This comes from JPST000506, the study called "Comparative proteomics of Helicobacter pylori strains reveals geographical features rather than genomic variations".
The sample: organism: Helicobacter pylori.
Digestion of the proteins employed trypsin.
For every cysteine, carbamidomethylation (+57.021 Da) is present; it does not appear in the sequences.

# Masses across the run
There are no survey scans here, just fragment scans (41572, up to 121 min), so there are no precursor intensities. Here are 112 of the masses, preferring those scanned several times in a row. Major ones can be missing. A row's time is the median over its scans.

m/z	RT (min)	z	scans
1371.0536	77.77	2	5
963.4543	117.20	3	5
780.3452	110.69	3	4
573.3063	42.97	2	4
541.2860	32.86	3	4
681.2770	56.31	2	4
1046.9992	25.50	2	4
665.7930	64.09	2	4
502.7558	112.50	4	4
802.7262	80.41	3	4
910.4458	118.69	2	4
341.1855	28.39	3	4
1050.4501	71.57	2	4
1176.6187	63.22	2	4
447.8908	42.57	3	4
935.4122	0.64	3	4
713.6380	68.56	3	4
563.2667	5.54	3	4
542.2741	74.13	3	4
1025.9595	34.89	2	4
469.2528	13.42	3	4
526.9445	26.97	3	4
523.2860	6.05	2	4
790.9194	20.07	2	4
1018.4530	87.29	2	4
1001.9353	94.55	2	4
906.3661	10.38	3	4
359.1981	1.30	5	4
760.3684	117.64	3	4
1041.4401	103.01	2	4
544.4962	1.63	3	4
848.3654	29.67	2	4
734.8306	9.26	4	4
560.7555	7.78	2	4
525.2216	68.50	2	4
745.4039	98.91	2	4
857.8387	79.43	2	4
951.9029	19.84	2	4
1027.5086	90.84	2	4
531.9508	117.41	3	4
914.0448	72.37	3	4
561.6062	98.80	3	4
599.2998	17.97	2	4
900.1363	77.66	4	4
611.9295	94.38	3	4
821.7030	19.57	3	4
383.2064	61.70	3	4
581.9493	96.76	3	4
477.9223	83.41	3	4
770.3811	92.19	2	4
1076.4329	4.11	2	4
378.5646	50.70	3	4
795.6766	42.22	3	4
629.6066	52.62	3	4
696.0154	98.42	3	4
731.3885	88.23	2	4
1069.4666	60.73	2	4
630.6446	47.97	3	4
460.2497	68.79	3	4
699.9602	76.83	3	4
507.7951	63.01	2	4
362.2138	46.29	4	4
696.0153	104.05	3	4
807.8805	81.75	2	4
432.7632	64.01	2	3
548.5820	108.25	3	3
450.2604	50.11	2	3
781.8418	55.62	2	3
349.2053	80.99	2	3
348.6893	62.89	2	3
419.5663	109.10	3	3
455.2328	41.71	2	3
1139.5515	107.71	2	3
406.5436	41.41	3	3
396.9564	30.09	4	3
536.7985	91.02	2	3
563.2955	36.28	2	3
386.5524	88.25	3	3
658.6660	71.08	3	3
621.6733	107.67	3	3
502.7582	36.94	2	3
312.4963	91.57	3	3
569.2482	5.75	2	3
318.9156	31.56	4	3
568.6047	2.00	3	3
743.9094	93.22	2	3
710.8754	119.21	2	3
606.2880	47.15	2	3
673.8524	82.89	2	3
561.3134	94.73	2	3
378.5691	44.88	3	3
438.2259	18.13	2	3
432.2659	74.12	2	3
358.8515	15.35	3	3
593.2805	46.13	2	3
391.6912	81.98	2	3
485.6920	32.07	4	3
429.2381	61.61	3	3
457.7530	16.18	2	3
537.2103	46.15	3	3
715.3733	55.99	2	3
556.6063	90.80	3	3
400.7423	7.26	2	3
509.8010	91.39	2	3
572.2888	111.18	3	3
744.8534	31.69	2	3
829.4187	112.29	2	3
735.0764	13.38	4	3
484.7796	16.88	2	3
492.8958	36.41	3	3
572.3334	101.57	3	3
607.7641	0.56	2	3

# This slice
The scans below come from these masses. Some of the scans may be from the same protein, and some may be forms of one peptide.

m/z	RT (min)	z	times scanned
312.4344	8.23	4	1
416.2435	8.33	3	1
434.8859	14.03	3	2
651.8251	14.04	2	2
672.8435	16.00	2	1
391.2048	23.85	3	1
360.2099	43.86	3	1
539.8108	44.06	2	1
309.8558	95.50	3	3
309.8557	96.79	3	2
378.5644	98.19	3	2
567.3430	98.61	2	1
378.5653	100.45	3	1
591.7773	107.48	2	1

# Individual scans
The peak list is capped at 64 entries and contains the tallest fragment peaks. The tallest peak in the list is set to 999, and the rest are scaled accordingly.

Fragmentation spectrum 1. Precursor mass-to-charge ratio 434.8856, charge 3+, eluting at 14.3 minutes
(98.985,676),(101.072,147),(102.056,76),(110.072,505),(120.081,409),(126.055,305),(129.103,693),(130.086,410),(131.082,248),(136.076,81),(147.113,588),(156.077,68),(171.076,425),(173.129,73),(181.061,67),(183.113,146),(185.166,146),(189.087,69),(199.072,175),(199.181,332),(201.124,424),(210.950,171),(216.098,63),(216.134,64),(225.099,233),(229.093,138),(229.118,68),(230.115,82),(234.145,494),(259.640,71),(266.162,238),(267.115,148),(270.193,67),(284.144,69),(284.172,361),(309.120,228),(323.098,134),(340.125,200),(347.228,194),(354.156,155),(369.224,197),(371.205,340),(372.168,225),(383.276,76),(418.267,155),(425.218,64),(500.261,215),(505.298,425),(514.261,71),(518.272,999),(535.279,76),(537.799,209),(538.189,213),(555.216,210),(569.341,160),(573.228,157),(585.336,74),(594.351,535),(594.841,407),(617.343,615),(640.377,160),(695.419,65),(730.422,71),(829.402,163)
Best hit: ESQNNLVFSHK (99%)
Peak labels: 518.272 is y(4); 129.103 is y(1)-18; 617.343 is y(5); 147.113 is y(1); 110.072 is immonium H; 130.086 is y(1)-17; 120.081 is immonium F; 284.172 is y(2); 371.205 is y(3); 266.162 is y(2)-18; 372.168 is int. FSH; 500.261 is y(4)-18; 555.216 is b(5)-18; 199.072 is b(2)-18; 573.228 is b(5); 354.156 is int. FSH-18; 101.072 is immonium Q; 535.279 is y(9)-17^2+; 102.056 is a(1); 259.640 is y(4)^2+; 730.422 is y(6); 189.087 is a(2)
Probably mixed in: LLRPNTTSALSK/3 at m/z 434.26, with 234.145 is y(2); 347.228 is y(3); 383.276 is b(3); 418.267 is y(4); 505.298 is y(5); 695.419 is b(6)

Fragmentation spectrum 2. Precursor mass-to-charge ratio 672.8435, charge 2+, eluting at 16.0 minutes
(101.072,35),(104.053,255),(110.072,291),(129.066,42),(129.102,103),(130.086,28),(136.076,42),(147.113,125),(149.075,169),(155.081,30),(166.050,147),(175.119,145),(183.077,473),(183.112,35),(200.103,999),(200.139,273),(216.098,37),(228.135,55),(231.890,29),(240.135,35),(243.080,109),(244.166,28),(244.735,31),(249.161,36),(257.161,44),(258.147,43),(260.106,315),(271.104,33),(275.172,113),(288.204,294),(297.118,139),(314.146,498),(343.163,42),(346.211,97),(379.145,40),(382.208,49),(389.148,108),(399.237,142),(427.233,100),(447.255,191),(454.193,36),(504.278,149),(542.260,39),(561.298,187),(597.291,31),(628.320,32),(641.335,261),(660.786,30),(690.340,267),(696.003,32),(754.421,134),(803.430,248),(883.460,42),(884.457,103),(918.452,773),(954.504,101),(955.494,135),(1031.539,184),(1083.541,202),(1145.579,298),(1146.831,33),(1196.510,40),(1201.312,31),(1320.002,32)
Best hit: AQNIDLENTAQK (99%)
Peak labels: 200.103 is b(2); 918.452 is y(8); 314.146 is b(3); 183.077 is b(2)-17; 1145.579 is y(10); 200.139 is int. NI-28; 690.340 is y(6); 803.430 is y(7); 447.255 is y(4); 561.298 is y(5); 1031.539 is y(9); 399.237 is a(4); 297.118 is b(3)-17; 147.113 is y(1); 275.172 is y(2); 129.102 is y(1)-18; 427.233 is b(4); 346.211 is y(3); 228.135 is int. NI; 257.161 is y(2)-18; 258.147 is y(2)-17; 343.163 is int. NID; 542.260 is b(5); 216.098 is int. NT; 101.072 is immonium Q; 628.320 is y(11)-18^2+; 130.086 is y(1)-17
Probably mixed in: MQEAEIHSEIR/2 at m/z 671.82, with 175.119 is y(1); 260.106 is b(2); 288.204 is y(2); 389.148 is b(3); 504.278 is y(4); 641.335 is y(5); 754.421 is y(6); 883.460 is y(7); 954.504 is y(8); 1083.541 is y(9)

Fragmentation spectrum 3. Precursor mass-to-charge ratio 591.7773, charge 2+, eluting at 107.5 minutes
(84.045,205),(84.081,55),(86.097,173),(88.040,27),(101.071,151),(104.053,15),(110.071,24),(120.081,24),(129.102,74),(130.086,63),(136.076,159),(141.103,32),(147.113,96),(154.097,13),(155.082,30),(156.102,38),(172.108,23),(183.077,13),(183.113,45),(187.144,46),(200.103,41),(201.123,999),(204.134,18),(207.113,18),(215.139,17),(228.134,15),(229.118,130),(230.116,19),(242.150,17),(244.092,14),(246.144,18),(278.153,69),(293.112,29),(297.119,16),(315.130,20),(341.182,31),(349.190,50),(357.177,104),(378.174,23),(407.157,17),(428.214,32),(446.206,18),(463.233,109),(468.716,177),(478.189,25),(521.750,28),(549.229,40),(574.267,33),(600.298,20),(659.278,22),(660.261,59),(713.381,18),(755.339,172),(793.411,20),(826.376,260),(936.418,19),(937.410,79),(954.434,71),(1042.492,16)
Best hit: DIQAYENAMK (55%); DLQAYENAMK (40%)
Peak labels, assuming the first: 201.123 is a(2); 826.376 is y(7); 84.045 is immonium E-18; 468.716 is y(8)-18^2+; 86.097 is immonium L/I; 755.339 is y(6); 136.076 is immonium Y; 101.071 is immonium Q; 229.118 is b(2); 463.233 is y(4); 357.177 is b(3); 147.113 is y(1); 937.410 is y(8)-17; 129.102 is y(1)-18; 954.434 is y(8); 278.153 is y(2); 130.086 is y(1)-17; 84.081 is immonium K-17; 349.190 is y(3); 200.103 is int. QA; 574.267 is y(5)-18; 428.214 is b(4); 293.112 is int. YE; 88.040 is a(1); 172.108 is int. QA-28; 378.174 is y(6)^2+; 315.130 is int. ENA; 936.418 is y(8)-18; 446.206 is y(4)-17; 242.150 is int. IQ; 407.157 is int. YEN; 297.119 is int. ENA-18; 104.053 is immonium M; 244.092 is int. EN

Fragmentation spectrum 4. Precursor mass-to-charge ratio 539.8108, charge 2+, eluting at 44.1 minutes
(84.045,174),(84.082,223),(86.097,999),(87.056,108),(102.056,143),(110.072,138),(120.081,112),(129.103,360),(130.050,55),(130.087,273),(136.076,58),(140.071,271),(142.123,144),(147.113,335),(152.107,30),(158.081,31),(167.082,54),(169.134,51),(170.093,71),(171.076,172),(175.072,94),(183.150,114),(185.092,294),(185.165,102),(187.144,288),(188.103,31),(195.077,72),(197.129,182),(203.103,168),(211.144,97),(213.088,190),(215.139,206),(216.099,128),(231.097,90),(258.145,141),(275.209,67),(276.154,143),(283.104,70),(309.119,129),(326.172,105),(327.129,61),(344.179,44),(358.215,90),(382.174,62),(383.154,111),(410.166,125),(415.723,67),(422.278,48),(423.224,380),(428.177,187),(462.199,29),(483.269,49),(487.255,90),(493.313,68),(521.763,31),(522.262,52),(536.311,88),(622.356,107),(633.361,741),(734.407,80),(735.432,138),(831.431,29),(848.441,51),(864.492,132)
Best hit: ITEIEAFKK (99%)
Peak labels: 86.097 is immonium L/I; 129.103 is y(1)-18; 147.113 is y(1); 187.144 is a(2); 130.087 is y(1)-17; 84.082 is immonium K-17; 215.139 is b(2); 197.129 is b(2)-18; 84.045 is immonium E-18; 102.056 is immonium E; 735.432 is y(6); 864.492 is y(7); 120.081 is immonium F; 622.356 is y(5); 326.172 is b(3)-18; 493.313 is y(4); 275.209 is y(2); 483.269 is y(8)^2+; 422.278 is y(3); 344.179 is b(3)
Probably mixed in: ETNTPLFEK/2 at m/z 539.78, with 231.097 is b(2); 276.154 is y(2); 423.224 is y(3); 536.311 is y(4); 633.361 is y(5); 734.407 is y(6)

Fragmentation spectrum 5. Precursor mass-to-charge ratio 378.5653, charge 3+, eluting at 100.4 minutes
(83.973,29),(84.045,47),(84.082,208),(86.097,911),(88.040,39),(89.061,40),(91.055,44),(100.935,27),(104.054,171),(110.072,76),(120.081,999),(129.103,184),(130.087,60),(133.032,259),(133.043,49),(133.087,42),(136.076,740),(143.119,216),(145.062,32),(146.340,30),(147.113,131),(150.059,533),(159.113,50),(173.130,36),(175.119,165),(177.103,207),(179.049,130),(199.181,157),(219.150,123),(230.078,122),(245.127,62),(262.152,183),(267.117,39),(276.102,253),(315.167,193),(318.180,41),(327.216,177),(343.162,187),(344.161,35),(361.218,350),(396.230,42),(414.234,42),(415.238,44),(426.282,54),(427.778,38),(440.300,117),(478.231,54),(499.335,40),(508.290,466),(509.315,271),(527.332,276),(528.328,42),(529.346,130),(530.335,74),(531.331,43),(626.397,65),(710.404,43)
Best hit: RAVISVFVSR (99%)
Peak labels: 120.081 is immonium F; 86.097 is immonium L/I; 508.290 is y(4); 361.218 is y(3); 527.332 is b(5); 262.152 is y(2); 327.216 is b(3); 175.119 is y(1); 440.300 is b(4); 626.397 is b(6); 245.127 is y(2)-17; 499.335 is a(5)

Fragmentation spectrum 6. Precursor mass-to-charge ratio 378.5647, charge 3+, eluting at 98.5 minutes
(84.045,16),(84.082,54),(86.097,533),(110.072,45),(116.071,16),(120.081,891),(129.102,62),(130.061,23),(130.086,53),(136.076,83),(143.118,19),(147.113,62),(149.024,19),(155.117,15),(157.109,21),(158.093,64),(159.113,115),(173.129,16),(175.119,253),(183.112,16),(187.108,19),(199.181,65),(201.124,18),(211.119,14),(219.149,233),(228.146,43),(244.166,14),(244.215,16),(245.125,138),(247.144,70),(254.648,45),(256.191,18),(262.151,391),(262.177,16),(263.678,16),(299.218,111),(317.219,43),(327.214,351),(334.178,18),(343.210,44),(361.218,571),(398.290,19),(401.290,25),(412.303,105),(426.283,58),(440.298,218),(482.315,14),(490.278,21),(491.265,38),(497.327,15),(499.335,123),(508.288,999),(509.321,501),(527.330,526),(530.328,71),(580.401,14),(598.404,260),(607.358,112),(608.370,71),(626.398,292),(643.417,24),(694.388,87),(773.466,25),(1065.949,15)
Same precursor as scan 5, but 2 min earlier. Recurring here: scan 5's b(3), b(4), b(5), b(6), y(1), y(2), y(3) and y(4).
Best hit: RAVISVFVSR (99%)
Peak labels: 508.288 is y(4); 120.081 is immonium F; 361.218 is y(3); 86.097 is immonium L/I; 527.330 is b(5); 509.321 is b(5)-18; 262.151 is y(2); 327.214 is b(3); 626.398 is b(6); 598.404 is a(6); 175.119 is y(1); 219.149 is int. VF-28; 440.298 is b(4); 245.125 is y(2)-17; 499.335 is a(5); 159.113 is int. SV-28; 607.358 is y(5); 299.218 is a(3); 412.303 is a(4); 694.388 is y(6); 247.144 is int. VF; 158.093 is y(1)-17; 254.648 is y(4)^2+; 343.210 is y(3)-18; 228.146 is b(2); 491.265 is y(4)-17; 773.466 is b(7); 157.109 is y(1)-18; 490.278 is y(4)-18; 187.108 is int. SV; 334.178 is int. SVF; 201.124 is int. IS; 173.129 is int. IS-28; 183.112 is int. IS-18; 211.119 is b(2)-17

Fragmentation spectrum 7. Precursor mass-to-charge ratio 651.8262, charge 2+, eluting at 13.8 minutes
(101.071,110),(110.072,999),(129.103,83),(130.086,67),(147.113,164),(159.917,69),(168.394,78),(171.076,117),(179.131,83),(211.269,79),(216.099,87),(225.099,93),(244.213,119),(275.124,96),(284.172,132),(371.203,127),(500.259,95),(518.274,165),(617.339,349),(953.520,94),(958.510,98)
Same neutral mass as scan 1, in a different charge state. The peaks in common include that scan's y(1), y(2), y(3), y(4) and y(5).
Best hit: ESQNNLVFSHK (99%)
Peak labels: 110.072 is immonium H; 617.339 is y(5); 518.274 is y(4); 147.113 is y(1); 284.172 is y(2); 371.203 is y(3); 101.071 is immonium Q; 958.510 is y(8); 500.259 is y(4)-18; 225.099 is int. SH; 216.099 is int. SQ; 129.103 is y(1)-18; 130.086 is y(1)-17

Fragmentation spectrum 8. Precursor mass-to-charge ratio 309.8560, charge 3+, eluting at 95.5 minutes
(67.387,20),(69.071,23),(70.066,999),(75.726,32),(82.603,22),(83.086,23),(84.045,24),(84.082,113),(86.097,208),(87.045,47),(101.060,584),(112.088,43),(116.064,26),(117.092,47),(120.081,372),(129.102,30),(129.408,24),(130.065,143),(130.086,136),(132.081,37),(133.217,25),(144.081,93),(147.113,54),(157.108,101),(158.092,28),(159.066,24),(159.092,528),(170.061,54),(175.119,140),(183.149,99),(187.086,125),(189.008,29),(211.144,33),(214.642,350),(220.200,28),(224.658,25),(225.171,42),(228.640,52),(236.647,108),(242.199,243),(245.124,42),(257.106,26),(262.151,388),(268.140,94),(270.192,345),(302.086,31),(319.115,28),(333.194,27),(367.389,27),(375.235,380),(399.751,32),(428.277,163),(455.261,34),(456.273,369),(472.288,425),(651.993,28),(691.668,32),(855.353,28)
Best hit: RLWPLSR (99%)
Peak labels: 70.066 is immonium P; 159.092 is immonium W; 472.288 is y(4); 262.151 is y(2); 375.235 is y(3); 456.273 is b(3); 270.192 is b(2); 242.199 is a(2); 86.097 is immonium L/I; 428.277 is a(3); 175.119 is y(1); 236.647 is y(4)^2+; 157.108 is y(1)-18; 183.149 is int. PL-28; 228.640 is b(3)^2+; 112.088 is immonium R-17; 245.124 is y(2)-17; 455.261 is y(4)-17; 211.144 is int. PL; 158.092 is y(1)-17

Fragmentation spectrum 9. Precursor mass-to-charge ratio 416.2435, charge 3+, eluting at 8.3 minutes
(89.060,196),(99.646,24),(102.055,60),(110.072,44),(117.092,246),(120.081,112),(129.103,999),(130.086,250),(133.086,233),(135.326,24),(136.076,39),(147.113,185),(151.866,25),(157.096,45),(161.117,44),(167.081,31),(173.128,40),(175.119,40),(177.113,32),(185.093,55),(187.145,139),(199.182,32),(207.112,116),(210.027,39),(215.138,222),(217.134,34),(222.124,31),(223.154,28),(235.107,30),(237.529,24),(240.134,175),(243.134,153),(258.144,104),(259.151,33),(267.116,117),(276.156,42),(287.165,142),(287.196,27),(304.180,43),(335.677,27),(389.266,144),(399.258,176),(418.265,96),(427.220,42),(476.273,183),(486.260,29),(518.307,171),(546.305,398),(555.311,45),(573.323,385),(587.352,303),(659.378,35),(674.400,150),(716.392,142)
Best hit: RFIEKPSLEK (99%)
Peak labels: 129.103 is y(1)-18; 546.305 is b(4); 573.323 is y(5); 130.086 is y(1)-17; 147.113 is y(1); 476.273 is y(4); 518.307 is a(4); 674.400 is b(5); 389.266 is a(3); 287.165 is y(5)^2+; 120.081 is immonium F; 258.144 is y(2)-18; 102.055 is immonium E; 555.311 is y(5)-18; 304.180 is b(2); 276.156 is y(2); 427.220 is int. PSLE

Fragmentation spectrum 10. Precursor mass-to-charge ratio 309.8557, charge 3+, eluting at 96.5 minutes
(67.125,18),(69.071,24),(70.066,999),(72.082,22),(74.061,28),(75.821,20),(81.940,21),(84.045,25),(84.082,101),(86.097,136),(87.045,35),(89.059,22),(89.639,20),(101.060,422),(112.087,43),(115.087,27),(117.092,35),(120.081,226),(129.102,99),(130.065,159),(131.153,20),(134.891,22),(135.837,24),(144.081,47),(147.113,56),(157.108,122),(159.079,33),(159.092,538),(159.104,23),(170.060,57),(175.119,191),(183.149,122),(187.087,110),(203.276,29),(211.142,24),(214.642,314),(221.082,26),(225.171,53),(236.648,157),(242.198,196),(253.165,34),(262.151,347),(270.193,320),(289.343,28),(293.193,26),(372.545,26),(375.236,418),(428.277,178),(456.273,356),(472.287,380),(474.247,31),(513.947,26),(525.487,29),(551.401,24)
Same precursor as scan 8. The peaks in common include scan 8's b(2), b(3), y(1), y(2), y(3), y(4) and y(4)^2+.
Best hit: RLWPLSR (99%)
Peak labels: 70.066 is immonium P; 159.092 is immonium W; 375.236 is y(3); 472.287 is y(4); 456.273 is b(3); 262.151 is y(2); 270.193 is b(2); 242.198 is a(2); 175.119 is y(1); 428.277 is a(3); 236.648 is y(4)^2+; 86.097 is immonium L/I; 157.108 is y(1)-18; 183.149 is int. PL-28; 112.087 is immonium R-17; 253.165 is b(2)-17; 211.142 is int. PL

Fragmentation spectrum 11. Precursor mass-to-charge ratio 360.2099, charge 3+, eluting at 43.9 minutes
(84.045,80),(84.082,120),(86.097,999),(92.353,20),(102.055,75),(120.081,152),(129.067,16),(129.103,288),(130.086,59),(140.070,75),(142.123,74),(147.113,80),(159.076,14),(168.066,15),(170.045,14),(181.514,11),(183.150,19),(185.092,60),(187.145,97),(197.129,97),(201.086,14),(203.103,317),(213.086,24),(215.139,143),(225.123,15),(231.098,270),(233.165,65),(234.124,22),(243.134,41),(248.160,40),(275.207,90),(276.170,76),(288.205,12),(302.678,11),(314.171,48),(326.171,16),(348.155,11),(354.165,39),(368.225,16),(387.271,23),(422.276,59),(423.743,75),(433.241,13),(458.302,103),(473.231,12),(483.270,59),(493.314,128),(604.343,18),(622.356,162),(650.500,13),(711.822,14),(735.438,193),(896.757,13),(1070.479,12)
The same neutral mass as scan 4, at another charge and at about the same time. Shared peaks include that scan's b(2), y(1), y(2), y(3), y(4), y(5), y(6) and y(8)^2+.
Best hit: ITEIEAFKK (99%)
Peak labels: 86.097 is immonium L/I; 203.103 is int. TE-28; 129.103 is y(1)-18; 231.098 is int. TE; 735.438 is y(6); 622.356 is y(5); 120.081 is immonium F; 215.139 is b(2); 493.314 is y(4); 84.082 is immonium K-17; 197.129 is b(2)-18; 187.145 is a(2); 275.207 is y(2); 84.045 is immonium E-18; 147.113 is y(1); 276.170 is int. FK; 102.055 is immonium E; 423.743 is y(7)-18^2+; 130.086 is y(1)-17; 483.270 is y(8)^2+; 422.276 is y(3); 314.171 is int. IEA; 243.134 is int. EI; 213.086 is int. TE-18; 604.343 is y(5)-18; 326.171 is b(3)-18; 368.225 is y(6)^2+; 225.123 is int. EI-18; 201.086 is int. EA; 302.678 is y(5)-18^2+; 348.155 is int. EAF

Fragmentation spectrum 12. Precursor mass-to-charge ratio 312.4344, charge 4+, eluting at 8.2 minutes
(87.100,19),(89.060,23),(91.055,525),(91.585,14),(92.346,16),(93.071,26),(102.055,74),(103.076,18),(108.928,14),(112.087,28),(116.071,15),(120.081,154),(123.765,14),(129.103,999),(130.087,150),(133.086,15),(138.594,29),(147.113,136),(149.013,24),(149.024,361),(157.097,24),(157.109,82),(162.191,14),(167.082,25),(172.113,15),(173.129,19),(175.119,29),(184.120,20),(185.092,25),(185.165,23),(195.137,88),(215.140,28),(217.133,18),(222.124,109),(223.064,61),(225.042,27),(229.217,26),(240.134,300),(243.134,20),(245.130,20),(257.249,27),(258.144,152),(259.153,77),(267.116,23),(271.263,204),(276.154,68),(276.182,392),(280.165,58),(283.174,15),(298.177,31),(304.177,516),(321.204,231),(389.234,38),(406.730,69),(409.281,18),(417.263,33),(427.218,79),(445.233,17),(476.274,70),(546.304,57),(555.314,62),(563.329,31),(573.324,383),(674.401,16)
The same neutral mass as scan 9, at another charge and at about the same time. Shared peaks include that scan's b(2), b(4), b(5), y(1), y(2), y(4) and y(5).
Best hit: RFIEKPSLEK (99%)
Peak labels: 129.103 is y(1)-18; 304.177 is b(2); 276.182 is a(2); 573.324 is y(5); 120.081 is immonium F; 258.144 is y(2)-18; 130.087 is y(1)-17; 147.113 is y(1); 427.218 is int. PSLE; 102.055 is immonium E; 476.274 is y(4); 406.730 is y(7)-18^2+; 276.154 is y(2); 555.314 is y(5)-18; 280.165 is int. PSL-18; 546.304 is b(4); 389.234 is y(3); 417.263 is b(3); 298.177 is int. PSL; 112.087 is immonium R-17; 674.401 is b(5)

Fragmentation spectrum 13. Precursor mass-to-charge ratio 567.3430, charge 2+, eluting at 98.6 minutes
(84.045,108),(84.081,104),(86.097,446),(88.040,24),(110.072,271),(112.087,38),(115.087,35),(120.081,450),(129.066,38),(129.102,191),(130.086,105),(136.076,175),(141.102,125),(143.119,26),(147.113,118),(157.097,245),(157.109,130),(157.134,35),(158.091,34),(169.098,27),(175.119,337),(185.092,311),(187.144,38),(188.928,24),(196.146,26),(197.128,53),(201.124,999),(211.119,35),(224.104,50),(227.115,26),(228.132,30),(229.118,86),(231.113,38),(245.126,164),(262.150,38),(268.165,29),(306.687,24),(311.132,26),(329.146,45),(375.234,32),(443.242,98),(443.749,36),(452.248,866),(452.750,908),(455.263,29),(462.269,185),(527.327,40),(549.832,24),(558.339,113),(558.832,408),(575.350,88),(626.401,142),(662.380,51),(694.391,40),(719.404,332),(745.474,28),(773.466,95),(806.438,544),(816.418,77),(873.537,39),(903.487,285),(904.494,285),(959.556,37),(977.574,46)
Same neutral mass as scan 6, at another charge and at about the same time. Shared peaks include scan 6's b(5), b(6), b(7), y(1), y(2) and y(6).
Best hit: RAVISVFVSR (99%)
Peak labels: 120.081 is immonium F; 86.097 is immonium L/I; 558.832 is p-17^2+; 175.119 is y(1); 245.126 is y(2)-17; 626.401 is b(6); 157.109 is y(1)-18; 558.339 is p-18^2+; 773.466 is b(7); 977.574 is y(9); 527.327 is b(5); 694.391 is y(6); 262.150 is y(2); 112.087 is immonium R-17; 959.556 is b(9); 211.119 is b(2)-17; 158.091 is y(1)-17; 745.474 is a(7)
Probably mixed in: DIPSGSLSLSR/2 at m/z 566.30, with 229.118 is b(2); 375.234 is y(3); 462.269 is y(4); 575.350 is y(5); 662.380 is y(6); 719.404 is y(7); 806.438 is y(8); 903.487 is y(9)

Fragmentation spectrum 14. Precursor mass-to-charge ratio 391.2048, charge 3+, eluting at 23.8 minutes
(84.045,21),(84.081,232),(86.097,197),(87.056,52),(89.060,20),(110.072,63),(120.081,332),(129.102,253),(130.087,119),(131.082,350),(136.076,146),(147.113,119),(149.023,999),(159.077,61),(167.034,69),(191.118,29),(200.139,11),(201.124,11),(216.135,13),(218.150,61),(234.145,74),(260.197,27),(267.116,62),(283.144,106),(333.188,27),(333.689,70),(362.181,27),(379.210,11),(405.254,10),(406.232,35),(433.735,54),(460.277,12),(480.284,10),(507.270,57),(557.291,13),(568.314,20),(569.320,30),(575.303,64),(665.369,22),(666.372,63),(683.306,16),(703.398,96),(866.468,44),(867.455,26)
Best hit: SAFYKDEIAK (99%)
Peak labels: 131.082 is a(2); 120.081 is immonium F; 129.102 is y(1)-18; 84.081 is immonium K-17; 86.097 is immonium L/I; 136.076 is immonium Y; 130.087 is y(1)-17; 147.113 is y(1); 703.398 is y(6); 575.303 is y(5); 159.077 is b(2); 218.150 is y(2); 507.270 is y(8)^2+; 433.735 is y(7)^2+; 866.468 is y(7); 84.045 is immonium E-18; 557.291 is y(5)-18; 460.277 is y(4); 201.124 is y(2)-17; 200.139 is y(2)-18

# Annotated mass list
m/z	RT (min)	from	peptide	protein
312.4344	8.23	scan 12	RFIEKPSLEK	mannose-1-phosphate guanylyltransferase (A0ABD7CB59)
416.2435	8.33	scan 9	RFIEKPSLEK	mannose-1-phosphate guanylyltransferase (A0ABD7CB59)
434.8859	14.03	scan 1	ESQNNLVFSHK	mannose-1-phosphate guanylyltransferase (A0ABD7CB59)
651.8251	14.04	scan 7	ESQNNLVFSHK	mannose-1-phosphate guanylyltransferase (A0ABD7CB59)
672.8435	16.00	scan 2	AQNIDLENTAQK	tal
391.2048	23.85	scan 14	SAFYKDEIAK	tal
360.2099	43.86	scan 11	ITEIEAFKK	tal
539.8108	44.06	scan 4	ITEIEAFKK	tal
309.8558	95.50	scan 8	RLWPLSR	mannose-1-phosphate guanylyltransferase (A0ABD7CB59)
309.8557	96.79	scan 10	RLWPLSR	mannose-1-phosphate guanylyltransferase (A0ABD7CB59)
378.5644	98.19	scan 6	RAVISVFVSR	tal
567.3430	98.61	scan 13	RAVISVFVSR	tal
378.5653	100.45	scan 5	RAVISVFVSR	tal
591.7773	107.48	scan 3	DIQAYENAMK (I or L uncertain)	mannose-1-phosphate guanylyltransferase (A0ABD7CB59)

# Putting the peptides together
- Scans 1, 3, 7, 8, 9, 10 and 12: 4 peptides of mannose-1-phosphate guanylyltransferase (HGK51_00215, A0ABD7CB59). These scans cover residues 15-21, 116-125, 163-172 and 296-306 of its 470 residues.
- Scans 2, 4, 5, 6, 11, 13 and 14: 4 peptides of Transaldolase (tal, A0A6F8E8Z3). These scans cover residues 46-55, 173-182, 273-281 and 285-296 of its 316 residues.